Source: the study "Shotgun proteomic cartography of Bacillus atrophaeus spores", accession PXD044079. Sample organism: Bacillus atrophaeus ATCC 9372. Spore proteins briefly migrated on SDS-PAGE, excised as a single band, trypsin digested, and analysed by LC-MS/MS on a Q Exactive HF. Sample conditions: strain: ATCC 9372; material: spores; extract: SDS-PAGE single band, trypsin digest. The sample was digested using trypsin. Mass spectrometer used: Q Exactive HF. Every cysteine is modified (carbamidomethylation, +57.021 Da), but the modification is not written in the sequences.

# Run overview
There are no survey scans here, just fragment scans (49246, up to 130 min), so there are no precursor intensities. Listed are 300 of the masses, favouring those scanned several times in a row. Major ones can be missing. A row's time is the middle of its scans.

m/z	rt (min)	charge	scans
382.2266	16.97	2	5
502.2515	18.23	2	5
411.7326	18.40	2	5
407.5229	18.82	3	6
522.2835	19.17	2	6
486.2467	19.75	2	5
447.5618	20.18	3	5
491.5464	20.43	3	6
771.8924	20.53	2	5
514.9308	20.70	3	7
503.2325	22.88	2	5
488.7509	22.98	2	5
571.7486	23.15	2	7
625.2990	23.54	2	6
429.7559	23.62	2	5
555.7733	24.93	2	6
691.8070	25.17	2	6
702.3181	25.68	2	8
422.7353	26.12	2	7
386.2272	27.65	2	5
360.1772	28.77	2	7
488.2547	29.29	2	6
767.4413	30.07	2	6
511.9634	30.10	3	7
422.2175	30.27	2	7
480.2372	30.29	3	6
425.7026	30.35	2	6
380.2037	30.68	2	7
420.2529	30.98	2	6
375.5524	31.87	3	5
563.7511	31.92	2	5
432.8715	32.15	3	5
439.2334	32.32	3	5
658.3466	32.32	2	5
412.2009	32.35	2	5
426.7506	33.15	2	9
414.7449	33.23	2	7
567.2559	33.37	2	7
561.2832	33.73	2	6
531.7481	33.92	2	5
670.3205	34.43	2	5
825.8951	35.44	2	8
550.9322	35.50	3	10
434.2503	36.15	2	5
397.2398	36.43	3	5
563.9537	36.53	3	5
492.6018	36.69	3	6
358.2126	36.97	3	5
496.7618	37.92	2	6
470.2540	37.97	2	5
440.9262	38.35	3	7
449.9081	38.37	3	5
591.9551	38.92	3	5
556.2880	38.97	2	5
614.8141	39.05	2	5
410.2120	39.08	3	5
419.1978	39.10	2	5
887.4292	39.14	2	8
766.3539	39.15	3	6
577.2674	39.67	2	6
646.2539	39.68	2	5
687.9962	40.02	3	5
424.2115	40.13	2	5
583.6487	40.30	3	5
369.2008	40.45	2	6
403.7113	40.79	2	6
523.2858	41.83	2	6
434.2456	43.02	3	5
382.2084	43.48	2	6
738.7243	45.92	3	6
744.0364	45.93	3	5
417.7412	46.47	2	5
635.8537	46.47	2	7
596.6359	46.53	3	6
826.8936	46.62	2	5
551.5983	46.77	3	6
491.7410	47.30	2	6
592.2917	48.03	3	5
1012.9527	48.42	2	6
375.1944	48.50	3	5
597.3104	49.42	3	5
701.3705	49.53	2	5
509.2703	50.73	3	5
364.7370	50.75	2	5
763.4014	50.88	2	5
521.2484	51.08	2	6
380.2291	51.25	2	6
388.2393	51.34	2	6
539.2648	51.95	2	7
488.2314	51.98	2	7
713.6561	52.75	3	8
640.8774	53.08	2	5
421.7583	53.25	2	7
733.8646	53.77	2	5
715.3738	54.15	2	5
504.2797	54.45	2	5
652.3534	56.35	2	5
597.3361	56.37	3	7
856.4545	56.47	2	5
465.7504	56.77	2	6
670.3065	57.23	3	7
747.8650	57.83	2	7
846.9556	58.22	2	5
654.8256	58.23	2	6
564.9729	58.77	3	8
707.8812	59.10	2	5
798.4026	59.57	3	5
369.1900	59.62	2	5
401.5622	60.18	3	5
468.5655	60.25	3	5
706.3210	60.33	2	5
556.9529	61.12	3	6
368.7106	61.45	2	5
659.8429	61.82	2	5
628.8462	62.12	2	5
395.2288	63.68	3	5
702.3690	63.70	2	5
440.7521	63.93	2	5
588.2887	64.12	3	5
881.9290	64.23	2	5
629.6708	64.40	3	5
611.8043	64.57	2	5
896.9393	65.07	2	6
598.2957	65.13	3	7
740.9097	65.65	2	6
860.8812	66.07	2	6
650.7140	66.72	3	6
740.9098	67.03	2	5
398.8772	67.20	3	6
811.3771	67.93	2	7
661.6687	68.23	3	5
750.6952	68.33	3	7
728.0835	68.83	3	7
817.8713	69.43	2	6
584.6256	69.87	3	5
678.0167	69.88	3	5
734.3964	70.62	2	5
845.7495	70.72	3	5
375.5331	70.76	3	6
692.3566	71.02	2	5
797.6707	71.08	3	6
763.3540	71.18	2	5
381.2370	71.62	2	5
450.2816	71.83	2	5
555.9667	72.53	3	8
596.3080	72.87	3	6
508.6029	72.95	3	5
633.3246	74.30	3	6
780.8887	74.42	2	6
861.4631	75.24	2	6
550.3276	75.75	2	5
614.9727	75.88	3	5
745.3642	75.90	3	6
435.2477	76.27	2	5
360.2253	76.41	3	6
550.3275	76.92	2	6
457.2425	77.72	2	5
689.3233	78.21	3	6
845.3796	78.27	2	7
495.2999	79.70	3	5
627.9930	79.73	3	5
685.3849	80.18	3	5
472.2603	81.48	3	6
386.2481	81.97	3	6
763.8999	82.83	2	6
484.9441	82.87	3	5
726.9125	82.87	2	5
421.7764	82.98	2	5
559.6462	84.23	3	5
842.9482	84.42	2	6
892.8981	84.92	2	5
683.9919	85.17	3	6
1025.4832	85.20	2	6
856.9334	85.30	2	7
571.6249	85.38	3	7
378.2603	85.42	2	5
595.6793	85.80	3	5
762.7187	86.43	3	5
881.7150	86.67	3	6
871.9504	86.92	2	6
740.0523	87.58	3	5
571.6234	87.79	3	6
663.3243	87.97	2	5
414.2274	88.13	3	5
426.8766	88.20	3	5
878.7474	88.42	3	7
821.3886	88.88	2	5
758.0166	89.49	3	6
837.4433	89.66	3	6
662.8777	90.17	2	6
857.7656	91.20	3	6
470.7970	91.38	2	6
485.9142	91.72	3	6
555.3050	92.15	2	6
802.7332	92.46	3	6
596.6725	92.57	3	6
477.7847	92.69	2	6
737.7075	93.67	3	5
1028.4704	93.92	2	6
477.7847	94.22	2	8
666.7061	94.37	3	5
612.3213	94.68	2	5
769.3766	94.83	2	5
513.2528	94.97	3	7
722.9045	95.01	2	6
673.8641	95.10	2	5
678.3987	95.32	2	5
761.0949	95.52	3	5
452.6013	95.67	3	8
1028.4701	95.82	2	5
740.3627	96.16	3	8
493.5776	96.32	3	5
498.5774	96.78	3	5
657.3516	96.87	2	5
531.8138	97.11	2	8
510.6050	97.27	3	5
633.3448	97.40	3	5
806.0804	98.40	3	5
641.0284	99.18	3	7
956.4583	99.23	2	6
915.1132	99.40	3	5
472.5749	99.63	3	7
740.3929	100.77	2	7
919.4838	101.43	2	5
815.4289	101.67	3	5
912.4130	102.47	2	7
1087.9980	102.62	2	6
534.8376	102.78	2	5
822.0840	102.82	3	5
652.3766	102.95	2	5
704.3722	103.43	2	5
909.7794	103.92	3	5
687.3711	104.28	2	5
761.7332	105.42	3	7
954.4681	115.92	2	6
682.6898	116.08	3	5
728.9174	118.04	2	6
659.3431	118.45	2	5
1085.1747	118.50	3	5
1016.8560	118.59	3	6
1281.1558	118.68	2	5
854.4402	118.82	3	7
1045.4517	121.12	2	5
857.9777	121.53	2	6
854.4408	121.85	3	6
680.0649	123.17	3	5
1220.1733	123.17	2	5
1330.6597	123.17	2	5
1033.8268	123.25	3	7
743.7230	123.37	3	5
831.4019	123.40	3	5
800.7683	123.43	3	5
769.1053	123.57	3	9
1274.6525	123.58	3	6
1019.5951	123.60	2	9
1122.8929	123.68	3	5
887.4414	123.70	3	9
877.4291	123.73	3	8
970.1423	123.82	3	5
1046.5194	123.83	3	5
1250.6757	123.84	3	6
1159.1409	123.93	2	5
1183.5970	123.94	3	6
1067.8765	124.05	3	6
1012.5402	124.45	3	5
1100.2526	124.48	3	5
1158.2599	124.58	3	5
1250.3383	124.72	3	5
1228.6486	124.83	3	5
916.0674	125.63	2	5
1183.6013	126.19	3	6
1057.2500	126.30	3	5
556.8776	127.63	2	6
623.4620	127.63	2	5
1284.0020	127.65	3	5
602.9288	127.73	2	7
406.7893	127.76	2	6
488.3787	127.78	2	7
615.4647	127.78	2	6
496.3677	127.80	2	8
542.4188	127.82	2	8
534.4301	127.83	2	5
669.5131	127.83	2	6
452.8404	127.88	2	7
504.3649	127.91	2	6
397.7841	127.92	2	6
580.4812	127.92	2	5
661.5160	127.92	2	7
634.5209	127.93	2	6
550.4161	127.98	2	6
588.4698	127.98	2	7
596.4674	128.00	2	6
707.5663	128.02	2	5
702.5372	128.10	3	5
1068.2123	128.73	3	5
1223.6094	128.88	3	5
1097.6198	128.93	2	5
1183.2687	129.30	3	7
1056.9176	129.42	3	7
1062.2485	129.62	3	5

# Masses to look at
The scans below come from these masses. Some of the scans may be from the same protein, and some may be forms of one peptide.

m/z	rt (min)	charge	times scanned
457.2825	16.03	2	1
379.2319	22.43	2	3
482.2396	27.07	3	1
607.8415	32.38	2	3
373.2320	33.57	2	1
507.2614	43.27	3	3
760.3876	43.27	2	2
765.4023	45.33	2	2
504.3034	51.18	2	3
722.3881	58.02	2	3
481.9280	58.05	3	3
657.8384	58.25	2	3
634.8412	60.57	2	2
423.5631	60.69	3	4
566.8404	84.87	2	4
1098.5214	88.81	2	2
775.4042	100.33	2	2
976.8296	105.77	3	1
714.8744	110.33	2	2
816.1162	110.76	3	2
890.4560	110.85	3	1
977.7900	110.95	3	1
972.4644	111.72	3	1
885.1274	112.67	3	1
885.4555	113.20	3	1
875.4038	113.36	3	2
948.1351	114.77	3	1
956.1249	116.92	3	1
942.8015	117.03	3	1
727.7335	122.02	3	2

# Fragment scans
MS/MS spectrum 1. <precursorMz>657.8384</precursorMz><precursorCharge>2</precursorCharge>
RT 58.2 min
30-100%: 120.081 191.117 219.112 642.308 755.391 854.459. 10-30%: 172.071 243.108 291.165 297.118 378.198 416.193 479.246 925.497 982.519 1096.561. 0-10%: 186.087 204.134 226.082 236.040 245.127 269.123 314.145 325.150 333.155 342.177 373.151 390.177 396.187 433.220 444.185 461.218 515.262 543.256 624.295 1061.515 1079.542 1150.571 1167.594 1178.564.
ID: FANGAVIYTSSGK [99%]
Protein: Malonate-semialdehyde dehydrogenase (iolA, A0ABN3Z6U2)
Labelled peaks: 120.081 -> Imm-F; 172.071 -> NG internal; 186.087 -> AN internal; 191.117 -> a2; 204.134 -> y2; 219.112 -> b2; 243.108 -> ANG internal; 291.165 -> y3; 314.145 -> ANGA internal; 333.155 -> b3; 342.177 -> NGAV internal; 373.151 -> b4-17; 378.198 -> y4; 390.177 -> b4; 433.220 -> a5; 444.185 -> b5-17; 461.218 -> b5; 479.246 -> y5; 543.256 -> b6-17; 624.295 -> y6-18; 642.308 -> y6; 755.391 -> y7; 854.459 -> y8; 925.497 -> y9; 982.519 -> y10; 1079.542 -> y11-17; 1096.561 -> y11; 1167.594 -> y12

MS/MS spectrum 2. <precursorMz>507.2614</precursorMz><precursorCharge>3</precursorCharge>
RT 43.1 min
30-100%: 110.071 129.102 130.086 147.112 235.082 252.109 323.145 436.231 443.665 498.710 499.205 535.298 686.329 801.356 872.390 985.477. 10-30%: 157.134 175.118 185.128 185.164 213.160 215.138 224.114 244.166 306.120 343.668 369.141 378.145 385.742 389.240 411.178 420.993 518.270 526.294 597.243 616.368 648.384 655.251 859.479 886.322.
ID: NHAIVLADCHLEK [99%]
Protein: Malonate-semialdehyde dehydrogenase (iolA, A0ABN3Z6U2)
Labelled peaks: 110.071 -> Imm-H; 129.102 -> y1-18; 130.086 -> y1-17; 147.112 -> y1; 157.134 -> AI-28 internal; 185.128 -> AI internal; 185.164 -> IV-28 internal; 213.160 -> IV internal; 224.114 -> a2; 235.082 -> b2-17; 252.109 -> b2; 306.120 -> b3-17; 323.145 -> b3; 343.668 -> y5^2; 389.240 -> y3; 411.178 -> CHL internal; 436.231 -> b4; 518.270 -> b5-17; 526.294 -> y4; 535.298 -> b5; 648.384 -> b6; 686.329 -> y5; 801.356 -> y6; 872.390 -> y7; 985.477 -> y8

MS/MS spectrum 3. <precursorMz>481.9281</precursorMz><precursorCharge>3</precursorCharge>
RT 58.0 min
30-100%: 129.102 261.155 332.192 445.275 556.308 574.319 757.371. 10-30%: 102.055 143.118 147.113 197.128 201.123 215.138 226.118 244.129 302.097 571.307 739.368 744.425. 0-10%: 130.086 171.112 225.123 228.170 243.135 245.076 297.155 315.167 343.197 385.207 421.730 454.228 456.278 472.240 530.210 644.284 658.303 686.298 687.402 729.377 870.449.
ID: VKDIDEGIELANK [99%]
Protein: Malonate-semialdehyde dehydrogenase (iolA, A0ABN3Z6U2)
Labelled peaks: 102.055 -> Imm-E; 129.102 -> y1-18; 130.086 -> y1-17; 143.118 -> GI-28 internal; 147.113 -> y1; 171.112 -> GI internal; 215.138 -> IE-28 internal; 225.123 -> IE-18 internal; 228.170 -> b2; 243.135 -> IE internal; 244.129 -> y2-17; 245.076 -> DE internal; 261.155 -> y2; 302.097 -> DEG internal; 315.167 -> y3-17; 332.192 -> y3; 343.197 -> b3; 445.275 -> y4; 456.278 -> b4; 472.240 -> KDID internal; 556.308 -> y5-18; 571.307 -> b5; 574.319 -> y5; 687.402 -> y6; 729.377 -> a7; 739.368 -> b7-18; 744.425 -> y7; 757.371 -> b7; 870.449 -> b8

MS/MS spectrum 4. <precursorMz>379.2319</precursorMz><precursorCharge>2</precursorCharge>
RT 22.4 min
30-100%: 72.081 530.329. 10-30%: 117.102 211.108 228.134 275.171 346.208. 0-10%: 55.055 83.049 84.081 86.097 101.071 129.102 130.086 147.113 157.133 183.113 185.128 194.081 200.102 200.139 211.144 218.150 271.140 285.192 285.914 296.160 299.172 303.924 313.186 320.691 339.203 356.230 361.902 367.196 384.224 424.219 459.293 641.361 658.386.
ID: VQALAGAK [99%]
Protein: Malonate-semialdehyde dehydrogenase (iolA, A0ABN3Z6U2)
Labelled peaks: 72.081 -> Imm-V; 84.081 -> Imm-K-17; 86.097 -> Imm-L/I; 101.071 -> Imm-Q; 129.102 -> y1-18; 130.086 -> y1-17; 147.113 -> y1; 157.133 -> AL-28 internal; 185.128 -> AL internal; 200.102 -> QA internal; 200.139 -> a2; 211.108 -> b2-17; 218.150 -> y2; 228.134 -> b2; 275.171 -> y3; 299.172 -> b3; 313.186 -> QAL internal; 346.208 -> y4; 384.224 -> QALA internal; 459.293 -> y5; 530.329 -> y6; 641.361 -> y7-17; 658.386 -> y7

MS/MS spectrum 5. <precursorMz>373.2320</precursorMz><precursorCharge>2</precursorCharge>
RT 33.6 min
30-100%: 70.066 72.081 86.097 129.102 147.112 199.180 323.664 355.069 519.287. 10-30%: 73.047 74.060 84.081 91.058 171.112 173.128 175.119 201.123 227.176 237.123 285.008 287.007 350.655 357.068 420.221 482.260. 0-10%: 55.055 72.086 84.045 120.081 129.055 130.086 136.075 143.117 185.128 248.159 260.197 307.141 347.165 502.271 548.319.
ID: LIVTGSR [80%]
Protein: Na+/H+ antiporter (BATR1942_03465, A0ABN3ZA87), if the peptide is right
Labelled peaks: 72.081 -> Imm-V; 74.060 -> Imm-T; 86.097 -> Imm-L/I; 175.119 -> y1; 199.180 -> a2; 227.176 -> b2; 420.221 -> y4; 502.271 -> y5-17; 519.287 -> y5

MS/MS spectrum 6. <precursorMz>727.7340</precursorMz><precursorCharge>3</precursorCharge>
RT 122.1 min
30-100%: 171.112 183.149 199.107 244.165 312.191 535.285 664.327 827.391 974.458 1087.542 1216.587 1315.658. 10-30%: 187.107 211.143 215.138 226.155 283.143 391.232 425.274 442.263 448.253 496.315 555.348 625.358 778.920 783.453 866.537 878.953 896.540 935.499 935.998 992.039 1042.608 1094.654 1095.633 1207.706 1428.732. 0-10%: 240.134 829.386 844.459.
ID: TPILAEKLVELFYESGFPK [99%]
Protein: Malonate-semialdehyde dehydrogenase (iolA, A0ABN3Z6U2)
Labelled peaks: 171.112 -> a2; 183.149 -> PI-28 internal; 199.107 -> b2; 211.143 -> PI internal; 226.155 -> y2-18; 244.165 -> y2; 312.191 -> b3; 391.232 -> y3; 425.274 -> b4; 442.263 -> LAEK internal; 448.253 -> y4; 496.315 -> b5; 535.285 -> y5; 625.358 -> b6; 664.327 -> y6; 778.920 -> y13^2; 827.391 -> y7; 866.537 -> b8; 878.953 -> y15^2; 935.499 -> y16^2; 935.998 -> y16^2 13C; 974.458 -> y8; 992.039 -> y17^2; 1087.542 -> y9; 1216.587 -> y10; 1315.658 -> y11; 1428.732 -> y12

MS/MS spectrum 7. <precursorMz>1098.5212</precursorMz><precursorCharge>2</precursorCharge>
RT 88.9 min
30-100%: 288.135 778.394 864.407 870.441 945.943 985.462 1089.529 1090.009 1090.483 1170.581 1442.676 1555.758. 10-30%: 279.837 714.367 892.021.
ID: ASFYGDLGTNGKDGVQFYTR [90%]
Protein: Malonate-semialdehyde dehydrogenase (iolA, A0ABN3Z6U2)
Labelled peaks: 288.135 -> b3-18; 714.367 -> y5; 778.394 -> y14^2; 864.407 -> y16^2; 870.441 -> y7; 945.943 -> y17^2; 985.462 -> y8; 1089.529 -> precursor-18^2; 1090.009 -> precursor-17^2; 1170.581 -> y10; 1442.676 -> y13; 1555.758 -> y14

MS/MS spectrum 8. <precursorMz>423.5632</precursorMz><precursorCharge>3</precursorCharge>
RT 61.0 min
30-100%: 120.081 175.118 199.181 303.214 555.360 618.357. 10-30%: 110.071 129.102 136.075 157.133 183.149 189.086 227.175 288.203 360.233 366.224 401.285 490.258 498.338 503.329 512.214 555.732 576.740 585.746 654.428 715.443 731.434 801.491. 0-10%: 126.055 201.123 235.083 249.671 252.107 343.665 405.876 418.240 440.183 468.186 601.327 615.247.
ID: SENHFVGPLIR [99%]
Protein: Malonate-semialdehyde dehydrogenase (iolA, A0ABN3Z6U2)
Labelled peaks: 110.071 -> Imm-H; 120.081 -> Imm-F; 175.118 -> y1; 189.086 -> a2; 249.671 -> y4^2; 288.203 -> y2; 401.285 -> y3; 468.186 -> b4; 498.338 -> y4; 555.360 -> y5; 615.247 -> b5; 654.428 -> y6; 801.491 -> y7

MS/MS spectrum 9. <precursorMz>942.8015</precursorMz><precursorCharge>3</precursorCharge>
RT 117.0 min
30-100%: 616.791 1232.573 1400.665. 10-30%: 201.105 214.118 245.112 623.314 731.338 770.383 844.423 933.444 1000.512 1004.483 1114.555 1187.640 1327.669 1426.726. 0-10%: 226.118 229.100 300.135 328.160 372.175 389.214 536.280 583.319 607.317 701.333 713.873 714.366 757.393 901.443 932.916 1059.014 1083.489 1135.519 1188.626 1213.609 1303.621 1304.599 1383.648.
ID: DKIDAGMIGVNVNVPAPMAYFSFAGNK [99%]
Protein: Malonate-semialdehyde dehydrogenase (iolA, A0ABN3Z6U2)
Labelled peaks: 201.105 -> PM-28 internal; 214.118 -> VN internal; 226.118 -> b2-18; 229.100 -> PM internal; 300.135 -> APM internal; 328.160 -> NVN internal; 389.214 -> y4; 536.280 -> y5; 607.317 -> b12^2; 616.791 -> y11^2; 623.314 -> y6; 713.873 -> b14^2; 731.338 -> b7; 770.383 -> y7; 844.423 -> b8; 901.443 -> b9; 933.444 -> y8; 1000.512 -> b10; 1004.483 -> y9; 1114.555 -> b11; 1135.519 -> y10; 1232.573 -> y11; 1303.621 -> y12; 1327.669 -> b13; 1383.648 -> y13-17; 1400.665 -> y13; 1426.726 -> b14

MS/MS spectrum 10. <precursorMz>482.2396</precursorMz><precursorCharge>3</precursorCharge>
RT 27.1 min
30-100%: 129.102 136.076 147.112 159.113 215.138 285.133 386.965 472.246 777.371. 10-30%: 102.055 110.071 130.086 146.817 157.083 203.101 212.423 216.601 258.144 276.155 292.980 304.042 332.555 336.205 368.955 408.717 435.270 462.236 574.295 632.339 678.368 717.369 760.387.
ID: VVHVYQENAEEK [85%]
Protein: Na+/H+ antiporter (BATR1942_03465, A0ABN3ZA87)
Labelled peaks: 102.055 -> Imm-E; 110.071 -> Imm-H; 129.102 -> y1-18; 130.086 -> y1-17; 136.076 -> Imm-Y; 147.112 -> y1; 203.101 -> y3^2; 258.144 -> y2-18; 276.155 -> y2; 336.205 -> b3; 435.270 -> b4

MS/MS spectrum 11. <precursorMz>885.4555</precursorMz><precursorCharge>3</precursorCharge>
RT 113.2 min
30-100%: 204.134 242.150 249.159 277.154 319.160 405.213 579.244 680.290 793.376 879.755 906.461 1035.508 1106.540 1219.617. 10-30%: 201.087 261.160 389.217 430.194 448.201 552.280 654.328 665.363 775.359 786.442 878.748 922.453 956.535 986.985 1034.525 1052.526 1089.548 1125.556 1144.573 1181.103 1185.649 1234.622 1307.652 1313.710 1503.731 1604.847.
ID: YLQFLQEQKEQLAEIITMEN[Deamidated]GK [99%]
Protein: Malonate-semialdehyde dehydrogenase (iolA, A0ABN3Z6U2)
Labelled peaks: 201.087 -> AE internal; 204.134 -> y2; 242.150 -> LQ internal; 249.159 -> a2; 261.160 -> FL internal; 277.154 -> b2; 319.160 -> y3; 389.217 -> LQF internal; 405.213 -> b3; 430.194 -> y4-18; 448.201 -> y4; 552.280 -> b4; 579.244 -> y5; 654.328 -> b10^2; 665.363 -> b5; 680.290 -> y6; 775.359 -> y7-18; 793.376 -> y7; 906.461 -> y8; 922.453 -> b7; 986.985 -> y17-17^2; 1035.508 -> y9; 1106.540 -> y10; 1125.556 -> y19^2; 1181.103 -> y20-17^2; 1219.617 -> y11; 1307.652 -> b10

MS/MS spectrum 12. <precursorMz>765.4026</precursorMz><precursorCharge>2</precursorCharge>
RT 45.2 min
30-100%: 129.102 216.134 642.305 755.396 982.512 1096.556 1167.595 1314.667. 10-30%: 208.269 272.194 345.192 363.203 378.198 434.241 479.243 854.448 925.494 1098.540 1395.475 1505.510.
Relative to scan 1, the neutral mass is about 215.13 Da heavier. The peaks in common include that scan's y5, y6, y7, y8, y9, y10, y11 and y12. Shifted by that mass: scan 1's b2 to 434.241 (b4 here).
ID: SKFANGAVIYTSSGK [99%]
Protein: Malonate-semialdehyde dehydrogenase (iolA, A0ABN3Z6U2)
Labelled peaks: 129.102 -> y1-18; 216.134 -> b2; 345.192 -> b3-18; 363.203 -> b3; 378.198 -> y4; 434.241 -> b4; 479.243 -> y5; 642.305 -> y6; 755.396 -> y7; 854.448 -> y8; 925.494 -> y9; 982.512 -> y10; 1096.556 -> y11; 1167.595 -> y12; 1314.667 -> y13

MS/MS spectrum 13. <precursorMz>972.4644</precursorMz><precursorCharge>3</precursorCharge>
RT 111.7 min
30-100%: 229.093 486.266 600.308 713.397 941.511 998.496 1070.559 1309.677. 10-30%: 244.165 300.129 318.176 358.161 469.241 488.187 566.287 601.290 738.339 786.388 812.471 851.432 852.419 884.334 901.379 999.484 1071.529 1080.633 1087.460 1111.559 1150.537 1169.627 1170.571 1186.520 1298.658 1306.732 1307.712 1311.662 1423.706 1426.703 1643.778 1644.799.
ID: MQNNINGEWVDSTGAEVEEVINPANGK [90%]
Protein: Malonate-semialdehyde dehydrogenase (iolA, A0ABN3Z6U2)
Labelled peaks: 229.093 -> NN internal; 318.176 -> y3; 358.161 -> EVE internal; 469.241 -> y5-17; 486.266 -> y5; 488.187 -> b4; 600.308 -> y6; 713.397 -> y7; 812.471 -> y8; 901.379 -> b8; 941.511 -> y9; 999.484 -> y19-17^2; 1070.559 -> y10; 1087.460 -> b9; 1169.627 -> y11; 1186.520 -> b10; 1298.658 -> y12; 1426.703 -> y14

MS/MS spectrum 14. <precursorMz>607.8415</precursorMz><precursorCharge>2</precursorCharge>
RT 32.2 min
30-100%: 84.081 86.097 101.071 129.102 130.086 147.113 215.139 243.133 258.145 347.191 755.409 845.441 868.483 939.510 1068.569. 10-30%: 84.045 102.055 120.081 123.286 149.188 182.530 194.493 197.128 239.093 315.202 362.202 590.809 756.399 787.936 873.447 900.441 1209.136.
ID: ASERTPILAEK [90%]
Protein: Malonate-semialdehyde dehydrogenase (iolA, A0ABN3Z6U2)
Labelled peaks: 84.045 -> Imm-E-18; 84.081 -> Imm-K-17; 86.097 -> Imm-L/I; 102.055 -> Imm-E; 129.102 -> y1-18; 130.086 -> y1-17; 147.113 -> y1; 258.145 -> y2-18; 347.191 -> y3; 755.409 -> b7; 868.483 -> b8; 939.510 -> b9; 1068.569 -> b10

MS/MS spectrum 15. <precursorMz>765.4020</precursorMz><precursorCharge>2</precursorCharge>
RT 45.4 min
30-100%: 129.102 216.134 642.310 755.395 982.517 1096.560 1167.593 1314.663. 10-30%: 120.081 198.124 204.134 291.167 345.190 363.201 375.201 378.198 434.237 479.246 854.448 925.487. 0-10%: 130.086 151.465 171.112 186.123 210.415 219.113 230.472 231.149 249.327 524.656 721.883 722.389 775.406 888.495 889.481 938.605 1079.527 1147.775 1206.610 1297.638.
The same precursor as scan 12 and at about the same time. The peaks in common include that scan's y6, y7, y8, y9, y10, y11, y12 and y13.
ID: SKFANGAVIYTSSGK [99%]
Protein: Malonate-semialdehyde dehydrogenase (iolA, A0ABN3Z6U2)
Labelled peaks: 120.081 -> Imm-F; 129.102 -> y1-18; 130.086 -> y1-17; 171.112 -> AV internal; 186.123 -> y2-18; 198.124 -> b2-18; 204.134 -> y2; 216.134 -> b2; 219.113 -> FA internal; 291.167 -> y3; 345.190 -> b3-18; 363.201 -> b3; 378.198 -> y4; 434.237 -> b4; 479.246 -> y5; 642.310 -> y6; 721.883 -> y14^2; 722.389 -> y14^2 13C; 755.395 -> y7; 775.406 -> b8; 854.448 -> y8; 888.495 -> b9; 925.487 -> y9; 982.517 -> y10; 1079.527 -> y11-17; 1096.560 -> y11; 1167.593 -> y12; 1297.638 -> y13-17; 1314.663 -> y13

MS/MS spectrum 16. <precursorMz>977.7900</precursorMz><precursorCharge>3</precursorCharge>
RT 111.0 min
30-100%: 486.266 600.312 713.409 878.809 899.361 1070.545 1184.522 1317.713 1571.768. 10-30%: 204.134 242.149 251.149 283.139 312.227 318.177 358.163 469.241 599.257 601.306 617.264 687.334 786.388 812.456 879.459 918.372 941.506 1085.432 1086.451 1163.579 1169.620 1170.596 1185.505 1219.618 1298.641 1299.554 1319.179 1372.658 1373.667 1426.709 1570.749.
Compared with scan 13, the neutral mass is about 15.98 Da heavier. Recurring here: scan 13's y5, y6, y8, y9, y10, y11, y12 and y14.
ID: M[Oxidation]QNNINGEWVDSTGAEVEEVINPANGK [90%]
Protein: Malonate-semialdehyde dehydrogenase (iolA, A0ABN3Z6U2)
Labelled peaks: 204.134 -> y2; 283.139 -> NPA internal; 318.177 -> y3; 358.163 -> EVE internal; 469.241 -> y5-17; 486.266 -> y5; 599.257 -> b5-18; 600.312 -> y6; 617.264 -> b5; 812.456 -> y8; 899.361 -> b8-18; 941.506 -> y9; 1070.545 -> y10; 1085.432 -> b9-18; 1086.451 -> b9-17; 1169.620 -> y11; 1184.522 -> b10-18; 1185.505 -> b10-17; 1298.641 -> y12; 1299.554 -> b11-18; 1426.709 -> y14

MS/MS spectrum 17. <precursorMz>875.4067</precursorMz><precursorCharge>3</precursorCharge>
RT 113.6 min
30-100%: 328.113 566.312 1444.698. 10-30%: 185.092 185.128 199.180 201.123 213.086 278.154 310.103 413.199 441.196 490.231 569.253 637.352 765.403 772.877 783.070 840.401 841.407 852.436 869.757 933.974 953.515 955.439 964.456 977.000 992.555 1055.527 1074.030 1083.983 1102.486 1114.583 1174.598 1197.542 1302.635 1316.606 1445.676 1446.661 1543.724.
ID: DPDIQEGYYVGATIFDHVNPDMK [99%]
Protein: Malonate-semialdehyde dehydrogenase (iolA, A0ABN3Z6U2)
Labelled peaks: 185.092 -> a2; 213.086 -> b2; 278.154 -> y2; 310.103 -> b3-18; 328.113 -> b3; 413.199 -> a4; 441.196 -> b4; 490.231 -> y4; 569.253 -> b5; 840.401 -> y7; 841.407 -> y7 13C; 955.439 -> y8; 1083.983 -> y19-17^2; 1102.486 -> y9; 1197.542 -> y21-18^2; 1444.698 -> y13

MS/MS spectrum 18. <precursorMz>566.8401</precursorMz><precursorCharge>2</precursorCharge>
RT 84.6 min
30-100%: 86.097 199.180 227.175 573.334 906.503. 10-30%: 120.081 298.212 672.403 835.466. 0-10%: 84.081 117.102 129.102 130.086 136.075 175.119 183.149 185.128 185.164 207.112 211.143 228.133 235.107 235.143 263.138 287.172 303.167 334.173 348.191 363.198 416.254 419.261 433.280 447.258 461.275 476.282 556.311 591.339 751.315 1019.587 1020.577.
ID: IIAYVPLSTR [99%]
Protein: Malonate-semialdehyde dehydrogenase (iolA, A0ABN3Z6U2)
Labelled peaks: 86.097 -> Imm-L/I; 136.075 -> Imm-Y; 175.119 -> y1; 183.149 -> PL-28 internal; 185.128 -> IA internal; 199.180 -> a2; 207.112 -> AY-28 internal; 211.143 -> PL internal; 227.175 -> b2; 235.107 -> AY internal; 235.143 -> YV-28 internal; 263.138 -> YV internal; 287.172 -> y5^2; 298.212 -> b3; 334.173 -> AYV internal; 348.191 -> IAY internal; 363.198 -> y3; 433.280 -> a4; 447.258 -> IAYV internal; 461.275 -> b4; 476.282 -> y4; 556.311 -> y5-17; 573.334 -> y5; 672.403 -> y6; 835.466 -> y7; 906.503 -> y8; 1019.587 -> y9

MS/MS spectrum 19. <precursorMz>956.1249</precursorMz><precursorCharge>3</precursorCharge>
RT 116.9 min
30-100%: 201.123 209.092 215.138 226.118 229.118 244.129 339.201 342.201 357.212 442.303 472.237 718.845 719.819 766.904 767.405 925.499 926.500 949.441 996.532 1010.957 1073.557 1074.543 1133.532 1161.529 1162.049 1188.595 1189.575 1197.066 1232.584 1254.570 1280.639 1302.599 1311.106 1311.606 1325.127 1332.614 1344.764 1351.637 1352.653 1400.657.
ID: not identified

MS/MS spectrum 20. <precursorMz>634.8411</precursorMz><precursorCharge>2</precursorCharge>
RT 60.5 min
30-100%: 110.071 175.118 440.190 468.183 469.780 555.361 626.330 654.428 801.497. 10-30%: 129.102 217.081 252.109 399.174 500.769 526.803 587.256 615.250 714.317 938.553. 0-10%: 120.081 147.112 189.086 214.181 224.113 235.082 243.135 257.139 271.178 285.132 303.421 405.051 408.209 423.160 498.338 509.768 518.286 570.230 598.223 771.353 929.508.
Same neutral mass as scan 8, in a different charge state. The peaks in common include scan 8's b4, b5, y1, y4, y5, y6 and y7.
ID: SENHFVGPLIR [99%]
Protein: Malonate-semialdehyde dehydrogenase (iolA, A0ABN3Z6U2)
Labelled peaks: 110.071 -> Imm-H; 120.081 -> Imm-F; 175.118 -> y1; 189.086 -> a2; 217.081 -> b2; 224.113 -> NH-28 internal; 252.109 -> NH internal; 257.139 -> HF-28 internal; 271.178 -> y2-17; 285.132 -> HF internal; 399.174 -> NHF internal; 440.190 -> a4; 468.183 -> b4; 469.780 -> y8^2; 498.338 -> y4; 518.286 -> y9-17^2; 526.803 -> y9^2; 555.361 -> y5; 587.256 -> a5; 598.223 -> b5-17; 615.250 -> b5; 626.330 -> precursor-17^2; 654.428 -> y6; 714.317 -> b6; 801.497 -> y7; 938.553 -> y8

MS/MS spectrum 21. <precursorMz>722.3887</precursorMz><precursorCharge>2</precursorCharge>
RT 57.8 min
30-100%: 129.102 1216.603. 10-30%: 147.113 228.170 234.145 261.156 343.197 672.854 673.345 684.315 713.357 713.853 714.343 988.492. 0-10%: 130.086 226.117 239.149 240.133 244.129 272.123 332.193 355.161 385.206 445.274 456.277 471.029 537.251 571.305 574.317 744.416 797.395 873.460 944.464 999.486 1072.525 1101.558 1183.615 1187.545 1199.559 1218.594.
Same neutral mass as scan 3, at another charge and at about the same time. The peaks in common include that scan's b4, b5, y1, y2, y3, y4, y5 and y7.
ID: VKDIDEGIELANK [99%]
Protein: Malonate-semialdehyde dehydrogenase (iolA, A0ABN3Z6U2)
Labelled peaks: 129.102 -> y1-18; 130.086 -> y1-17; 147.113 -> y1; 228.170 -> b2; 244.129 -> y2-17; 261.156 -> y2; 332.193 -> y3; 343.197 -> b3; 445.274 -> y4; 456.277 -> b4; 571.305 -> b5; 574.317 -> y5; 672.854 -> y12^2; 744.416 -> y7; 873.460 -> y8; 988.492 -> y9; 999.486 -> b9; 1101.558 -> y10; 1183.615 -> b11; 1199.559 -> y11-17; 1216.603 -> y11

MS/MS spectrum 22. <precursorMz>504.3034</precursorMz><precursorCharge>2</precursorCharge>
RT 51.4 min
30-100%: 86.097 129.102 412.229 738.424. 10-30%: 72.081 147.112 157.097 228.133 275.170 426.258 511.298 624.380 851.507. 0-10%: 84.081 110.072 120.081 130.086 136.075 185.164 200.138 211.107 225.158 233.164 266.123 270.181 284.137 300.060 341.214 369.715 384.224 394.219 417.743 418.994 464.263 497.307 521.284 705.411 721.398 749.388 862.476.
ID: GVLNLVHGAK [99%]
Protein: Malonate-semialdehyde dehydrogenase (iolA, A0ABN3Z6U2)
Labelled peaks: 72.081 -> Imm-V; 84.081 -> Imm-K-17; 86.097 -> Imm-L/I; 110.072 -> Imm-H; 129.102 -> a2; 130.086 -> y1-17; 147.112 -> y1; 157.097 -> b2; 200.138 -> y2-18; 228.133 -> LN internal; 266.123 -> HGA internal; 270.181 -> b3; 275.170 -> y3; 369.715 -> y7^2; 384.224 -> b4; 394.219 -> y4-18; 412.229 -> y4; 417.743 -> y8-17^2; 426.258 -> y8^2; 464.263 -> NLVH internal; 497.307 -> b5; 511.298 -> y5; 624.380 -> y6; 721.398 -> y7-17; 738.424 -> y7; 851.507 -> y8

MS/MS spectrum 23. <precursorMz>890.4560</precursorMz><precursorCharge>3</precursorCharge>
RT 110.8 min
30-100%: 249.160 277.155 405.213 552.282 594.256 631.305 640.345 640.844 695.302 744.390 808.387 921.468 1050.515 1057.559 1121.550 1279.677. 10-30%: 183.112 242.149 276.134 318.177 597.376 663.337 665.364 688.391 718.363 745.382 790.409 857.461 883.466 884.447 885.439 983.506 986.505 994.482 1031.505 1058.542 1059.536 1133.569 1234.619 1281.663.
Compared with scan 11, this peptide measures about 15.00 Da heavier. Shared peaks include that scan's b2, b3, b4 and b5. Shifted by that mass: scan 11's y5 to 594.256, y6 to 695.302, y7 to 808.387, y8 to 921.468, y10 to 1121.550.
ID: YLQFLQEQKEQLAEIITM[Oxidation]ENGK [99%]
Protein: Malonate-semialdehyde dehydrogenase (iolA, A0ABN3Z6U2)
Labelled peaks: 242.149 -> LQ internal; 249.160 -> a2; 276.134 -> QF internal; 277.155 -> b2; 318.177 -> y3; 405.213 -> b3; 552.282 -> b4; 594.256 -> y5; 631.305 -> y6-64; 665.364 -> b5; 695.302 -> y6; 718.363 -> b11^2; 744.390 -> y7-64; 808.387 -> y7; 884.447 -> precursor-18^3; 921.468 -> y8; 994.482 -> y17-17^2; 1050.515 -> b8; 1057.559 -> y10-64; 1059.536 -> y18^2; 1121.550 -> y10

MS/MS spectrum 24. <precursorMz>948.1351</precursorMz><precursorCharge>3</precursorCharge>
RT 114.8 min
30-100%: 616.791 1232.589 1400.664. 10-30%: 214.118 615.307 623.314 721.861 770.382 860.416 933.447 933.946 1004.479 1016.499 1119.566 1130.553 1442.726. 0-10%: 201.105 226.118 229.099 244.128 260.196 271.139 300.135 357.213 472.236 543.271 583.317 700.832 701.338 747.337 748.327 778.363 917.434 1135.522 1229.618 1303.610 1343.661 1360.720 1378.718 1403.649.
Relative to scan 9, the neutral mass is about 16.00 Da heavier. Recurring here: scan 9's y7, y8, y9, y10, y11, y11^2, y12 and y13. Moved by the same mass: that scan's b7 to 747.337, b8 to 860.416, b9 to 917.434, b10 to 1016.499, b11 to 1130.553.
ID: DKIDAGM[Oxidation]IGVNVNVPAPMAYFSFAGNK [99%]
Protein: Malonate-semialdehyde dehydrogenase (iolA, A0ABN3Z6U2)
Labelled peaks: 201.105 -> PM-28 internal; 214.118 -> VN internal; 226.118 -> b2-18; 229.099 -> PM internal; 244.128 -> b2; 271.139 -> GVN internal; 300.135 -> APM internal; 357.213 -> b3; 472.236 -> b4; 543.271 -> b5; 615.307 -> b12^2; 616.791 -> y11^2; 623.314 -> y6; 700.832 -> y13^2; 701.338 -> y13^2 13C; 721.861 -> b14^2; 747.337 -> b7; 770.382 -> y7; 860.416 -> b8; 917.434 -> b9; 933.447 -> y8; 1004.479 -> y9; 1016.499 -> b10; 1130.553 -> b11; 1135.522 -> y10; 1229.618 -> b12; 1232.589 -> y11; 1303.610 -> y12; 1343.661 -> b13; 1400.664 -> y13; 1442.726 -> b14

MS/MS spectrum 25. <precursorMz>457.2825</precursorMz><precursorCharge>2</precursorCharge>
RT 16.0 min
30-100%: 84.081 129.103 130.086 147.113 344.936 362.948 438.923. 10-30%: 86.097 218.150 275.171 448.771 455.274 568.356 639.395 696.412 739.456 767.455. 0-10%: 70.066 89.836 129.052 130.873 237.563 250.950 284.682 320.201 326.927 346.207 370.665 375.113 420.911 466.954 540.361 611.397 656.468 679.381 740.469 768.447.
Compared with scan 4, this peptide measures about 156.10 Da heavier. Shared peaks include scan 4's y1, y2, y3 and y4. Moved by the same mass: that scan's b3 to 455.274 (b4 here).
ID: RVQALAGAK [99%]
Protein: Malonate-semialdehyde dehydrogenase (iolA, A0ABN3Z6U2)
Labelled peaks: 84.081 -> Imm-K-17; 86.097 -> Imm-L/I; 129.103 -> y1-18; 130.086 -> y1-17; 147.113 -> y1; 218.150 -> y2; 275.171 -> y3; 284.682 -> b5^2; 320.201 -> b6^2; 346.207 -> y4; 448.771 -> precursor-17^2; 455.274 -> b4; 540.361 -> a5; 568.356 -> b5; 611.397 -> a6; 639.395 -> b6; 679.381 -> b7-17; 696.412 -> b7; 739.456 -> a8; 767.455 -> b8

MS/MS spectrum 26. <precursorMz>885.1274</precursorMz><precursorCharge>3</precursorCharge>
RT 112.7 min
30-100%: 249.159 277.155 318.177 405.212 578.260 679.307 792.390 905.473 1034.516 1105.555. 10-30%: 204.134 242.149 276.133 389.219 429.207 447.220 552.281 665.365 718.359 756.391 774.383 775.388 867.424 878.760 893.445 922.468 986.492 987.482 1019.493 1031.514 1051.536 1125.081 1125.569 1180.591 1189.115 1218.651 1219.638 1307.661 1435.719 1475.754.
Relative to scan 11, this peptide measures about 0.98 Da lighter. The peaks in common include that scan's b2, b3, b4, b5, b7, b10 and y2. Shifted by that mass: that scan's y3 to 318.177, y4 to 447.220, y5 to 578.260, y6 to 679.307, y7 to 792.390.
ID: YLQFLQEQKEQLAEIITMENGK [99%]
Protein: Malonate-semialdehyde dehydrogenase (iolA, A0ABN3Z6U2)
Labelled peaks: 204.134 -> y2; 242.149 -> LQ internal; 249.159 -> a2; 276.133 -> QF internal; 277.155 -> b2; 318.177 -> y3; 389.219 -> LQF internal; 405.212 -> b3; 429.207 -> y4-18; 447.220 -> y4; 552.281 -> b4; 578.260 -> y5; 665.365 -> b5; 679.307 -> y6; 718.359 -> b11^2; 774.383 -> y7-18; 792.390 -> y7; 905.473 -> y8; 922.468 -> b7; 986.492 -> y17-17^2; 1034.516 -> y9; 1051.536 -> y18^2; 1105.555 -> y10; 1125.081 -> y19^2; 1180.591 -> y20-17^2; 1189.115 -> y20^2; 1307.661 -> b10; 1435.719 -> b11

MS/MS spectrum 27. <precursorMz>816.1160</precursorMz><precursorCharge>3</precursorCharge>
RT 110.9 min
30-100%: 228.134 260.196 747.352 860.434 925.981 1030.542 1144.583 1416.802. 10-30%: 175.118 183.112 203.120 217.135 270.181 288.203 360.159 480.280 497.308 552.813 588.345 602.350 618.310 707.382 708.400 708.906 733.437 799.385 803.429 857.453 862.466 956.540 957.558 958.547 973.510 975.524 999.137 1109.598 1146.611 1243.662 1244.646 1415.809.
ID: GVLNLVHGAKDVVNGILENEDIK [99%]
Protein: Malonate-semialdehyde dehydrogenase (iolA, A0ABN3Z6U2)
Labelled peaks: 228.134 -> LN internal; 260.196 -> y2; 270.181 -> b3; 480.280 -> b5-17; 497.308 -> b5; 552.813 -> b11^2; 602.350 -> b12^2; 618.310 -> y5; 708.906 -> b14^2; 733.437 -> b7; 747.352 -> y6; 857.453 -> y16^2; 860.434 -> y7; 925.981 -> y17^2; 973.510 -> y8; 975.524 -> y18^2; 1030.542 -> y9; 1144.583 -> y10; 1243.662 -> y11; 1416.802 -> b14

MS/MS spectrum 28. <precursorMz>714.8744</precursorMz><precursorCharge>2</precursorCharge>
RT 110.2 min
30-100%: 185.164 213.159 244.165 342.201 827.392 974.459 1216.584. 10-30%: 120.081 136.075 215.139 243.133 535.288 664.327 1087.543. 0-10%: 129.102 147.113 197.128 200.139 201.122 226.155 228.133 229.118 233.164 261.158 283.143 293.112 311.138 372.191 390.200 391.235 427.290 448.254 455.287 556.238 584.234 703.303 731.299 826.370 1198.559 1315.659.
Relative to scan 6, the neutral mass is about 752.45 Da lighter. Shared peaks include that scan's y4, y5, y6, y7, y8, y9, y10 and y11.
ID: LVELFYESGFPK [99%]
Protein: Malonate-semialdehyde dehydrogenase (iolA, A0ABN3Z6U2)
Labelled peaks: 120.081 -> Imm-F; 129.102 -> y1-18; 136.075 -> Imm-Y; 147.113 -> y1; 185.164 -> a2; 201.122 -> VE-28 internal; 213.159 -> b2; 215.139 -> EL-28 internal; 226.155 -> y2-18; 229.118 -> VE internal; 233.164 -> LF-28 internal; 243.133 -> EL internal; 244.165 -> y2; 261.158 -> LF internal; 283.143 -> FY-28 internal; 293.112 -> YE internal; 311.138 -> FY internal; 342.201 -> b3; 372.191 -> ELF-18 internal; 390.200 -> ELF internal; 391.235 -> y3; 427.290 -> a4; 448.254 -> y4; 455.287 -> b4; 535.288 -> y5; 664.327 -> y6; 827.392 -> y7; 974.459 -> y8; 1087.543 -> y9; 1216.584 -> y10; 1315.659 -> y11

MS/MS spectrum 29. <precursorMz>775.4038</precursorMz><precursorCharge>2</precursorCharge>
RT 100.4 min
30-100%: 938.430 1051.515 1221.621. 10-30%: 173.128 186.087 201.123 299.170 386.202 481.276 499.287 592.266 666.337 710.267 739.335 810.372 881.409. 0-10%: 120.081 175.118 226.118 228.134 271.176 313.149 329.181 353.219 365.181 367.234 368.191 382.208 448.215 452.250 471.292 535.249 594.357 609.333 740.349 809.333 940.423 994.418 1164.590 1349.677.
ID: TVQGIIGAAFGSSGER [99%]
Protein: Malonate-semialdehyde dehydrogenase (iolA, A0ABN3Z6U2)
Labelled peaks: 120.081 -> Imm-F; 173.128 -> a2; 175.118 -> y1; 186.087 -> QG internal; 201.123 -> b2; 228.134 -> VQ internal; 299.170 -> QGI internal; 329.181 -> b3; 368.191 -> b4-18; 386.202 -> b4; 448.215 -> y4; 471.292 -> a5; 481.276 -> b5-18; 499.287 -> b5; 535.249 -> y5; 592.266 -> y6; 594.357 -> b6-18; 666.337 -> y14-18^2; 739.335 -> y7; 810.372 -> y8; 881.409 -> y9; 938.430 -> y10; 1051.515 -> y11; 1164.590 -> y12; 1221.621 -> y13; 1349.677 -> y14

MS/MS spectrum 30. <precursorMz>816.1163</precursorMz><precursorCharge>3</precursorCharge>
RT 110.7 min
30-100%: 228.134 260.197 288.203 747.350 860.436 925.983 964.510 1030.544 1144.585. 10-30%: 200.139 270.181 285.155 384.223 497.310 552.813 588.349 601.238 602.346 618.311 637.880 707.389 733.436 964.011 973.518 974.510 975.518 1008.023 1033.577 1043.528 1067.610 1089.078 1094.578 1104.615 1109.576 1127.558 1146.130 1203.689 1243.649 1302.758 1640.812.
The same precursor as scan 27 and at about the same time. Shared peaks include scan 27's y6, y7, y8, y9, y10, y11, y17^2 and y18^2.
ID: GVLNLVHGAKDVVNGILENEDIK [99%]
Protein: Malonate-semialdehyde dehydrogenase (iolA, A0ABN3Z6U2)
Labelled peaks: 200.139 -> AK internal; 228.134 -> LN internal; 260.197 -> y2; 270.181 -> b3; 285.155 -> NGI internal; 384.223 -> b4; 497.310 -> b5; 552.813 -> b11^2; 602.346 -> b12^2; 618.311 -> y5; 733.436 -> b7; 747.350 -> y6; 860.436 -> y7; 925.983 -> y17^2; 973.518 -> y8; 975.518 -> y18^2; 1030.544 -> y9; 1089.078 -> y20^2; 1104.615 -> b11; 1127.558 -> y10-17; 1144.585 -> y10; 1203.689 -> b12; 1243.649 -> y11; 1302.758 -> b13

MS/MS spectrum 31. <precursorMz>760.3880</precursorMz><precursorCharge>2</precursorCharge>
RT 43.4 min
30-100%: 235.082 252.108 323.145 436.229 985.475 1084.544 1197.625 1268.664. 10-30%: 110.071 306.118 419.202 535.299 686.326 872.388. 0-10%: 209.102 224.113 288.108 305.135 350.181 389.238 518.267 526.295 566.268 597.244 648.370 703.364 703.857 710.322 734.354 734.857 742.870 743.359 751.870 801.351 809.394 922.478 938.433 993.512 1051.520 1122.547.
Same neutral mass as scan 2, in a different charge state and at about the same time. The peaks in common include that scan's b4, b5, y3, y4, y5, y6, y7 and y8.
ID: NHAIVLADCHLEK [99%]
Protein: Malonate-semialdehyde dehydrogenase (iolA, A0ABN3Z6U2)
Labelled peaks: 110.071 -> Imm-H; 209.102 -> HA internal; 224.113 -> a2; 235.082 -> b2-17; 252.108 -> b2; 305.135 -> b3-18; 306.118 -> b3-17; 323.145 -> b3; 389.238 -> y3; 419.202 -> b4-17; 436.229 -> b4; 518.267 -> b5-17; 526.295 -> y4; 535.299 -> b5; 566.268 -> b10^2; 686.326 -> y5; 703.364 -> y12^2; 751.870 -> precursor-17^2; 801.351 -> y6; 872.388 -> y7; 985.475 -> y8; 1084.544 -> y9; 1197.625 -> y10; 1268.664 -> y11

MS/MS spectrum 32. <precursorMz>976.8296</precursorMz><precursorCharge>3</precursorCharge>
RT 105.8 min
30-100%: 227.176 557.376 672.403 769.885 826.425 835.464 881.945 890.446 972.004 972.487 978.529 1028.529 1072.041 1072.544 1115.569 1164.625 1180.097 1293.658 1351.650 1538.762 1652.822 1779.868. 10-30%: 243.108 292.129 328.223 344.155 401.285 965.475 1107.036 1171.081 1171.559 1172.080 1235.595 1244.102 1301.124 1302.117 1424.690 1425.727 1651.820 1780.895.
ID: LLTNQESSLYQINMENSKYDGVILR [99%]
Protein: Na+/H+ antiporter (BATR1942_03465, A0ABN3ZA87)
Labelled peaks: 227.176 -> b2; 243.108 -> NQ internal; 292.129 -> YQ internal; 328.223 -> b3; 344.155 -> TNQ internal; 401.285 -> y3; 557.376 -> y5; 672.403 -> y6; 769.885 -> y13^2; 826.425 -> y14^2; 835.464 -> y7; 881.945 -> y15-17^2; 890.446 -> y15^2; 972.004 -> y16^2; 1028.529 -> y17^2; 1072.041 -> y18^2; 1072.544 -> y18^2 13C; 1107.036 -> y19-17^2; 1115.569 -> y19^2; 1164.625 -> y10; 1171.081 -> y20-18^2; 1171.559 -> y20-17^2; 1180.097 -> y20^2; 1235.595 -> y21-17^2; 1244.102 -> y21^2; 1293.658 -> y11; 1301.124 -> y22^2; 1351.650 -> y23^2; 1538.762 -> y13; 1651.820 -> y14; 1652.822 -> y14 13C

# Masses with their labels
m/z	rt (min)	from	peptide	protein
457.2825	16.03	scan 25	RVQALAGAK	iolA
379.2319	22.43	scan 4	VQALAGAK	iolA
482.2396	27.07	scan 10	VVHVYQENAEEK	Na+/H+ antiporter (A0ABN3ZA87)
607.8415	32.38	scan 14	ASERTPILAEK	iolA
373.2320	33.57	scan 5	LIVTGSR (uncertain)	Na+/H+ antiporter (A0ABN3ZA87), if the peptide is right
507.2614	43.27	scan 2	NHAIVLADCHLEK	iolA
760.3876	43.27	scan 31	NHAIVLADCHLEK	iolA
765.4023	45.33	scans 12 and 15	SKFANGAVIYTSSGK	iolA
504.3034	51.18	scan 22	GVLNLVHGAK	iolA
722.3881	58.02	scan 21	VKDIDEGIELANK	iolA
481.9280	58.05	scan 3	VKDIDEGIELANK	iolA
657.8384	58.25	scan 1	FANGAVIYTSSGK	iolA
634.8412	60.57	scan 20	SENHFVGPLIR	iolA
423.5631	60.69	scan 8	SENHFVGPLIR	iolA
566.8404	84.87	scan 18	IIAYVPLSTR	iolA
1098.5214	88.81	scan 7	ASFYGDLGTNGKDGVQFYTR	iolA
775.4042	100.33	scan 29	TVQGIIGAAFGSSGER	iolA
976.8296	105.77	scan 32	LLTNQESSLYQINMENSKYDGVILR	Na+/H+ antiporter (A0ABN3ZA87)
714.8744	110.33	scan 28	LVELFYESGFPK	iolA
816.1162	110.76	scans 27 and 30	GVLNLVHGAKDVVNGILENEDIK	iolA
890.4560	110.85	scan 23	YLQFLQEQKEQLAEIITM[Oxidation]ENGK	iolA
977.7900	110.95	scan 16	M[Oxidation]QNNINGEWVDSTGAEVEEVINPANGK	iolA
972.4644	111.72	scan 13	MQNNINGEWVDSTGAEVEEVINPANGK	iolA
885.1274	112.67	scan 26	YLQFLQEQKEQLAEIITMENGK	iolA
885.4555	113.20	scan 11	YLQFLQEQKEQLAEIITMEN[Deamidated]GK	iolA
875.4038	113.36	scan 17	DPDIQEGYYVGATIFDHVNPDMK	iolA
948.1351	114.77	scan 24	DKIDAGM[Oxidation]IGVNVNVPAPMAYFSFAGNK	iolA
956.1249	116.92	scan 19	unknown	-
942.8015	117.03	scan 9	DKIDAGMIGVNVNVPAPMAYFSFAGNK	iolA
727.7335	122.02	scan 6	TPILAEKLVELFYESGFPK	iolA

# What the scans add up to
- Scans 1, 2, 3, 4, 6, 7, 8, 9, 11, 12, 13, 14, 15, 16, 17, 18, 20, 21, 22, 23, 24, 25, 26, 27, 28, 29, 30 and 31: 19 peptides of Malonate-semialdehyde dehydrogenase (iolA, A0ABN3Z6U2). These scans cover residues 9-45, 77-98, 179-224, 248-285, 320-330, 357-379, 395-422 and 429-475 of its 484 residues.
- Scans 10 and 32: 2 peptides of Na+/H+ antiporter (BATR1942_03465, A0ABN3ZA87). These scans cover residues 429-440 and 538-562 of its 614 residues. Scan 5 may belong here too.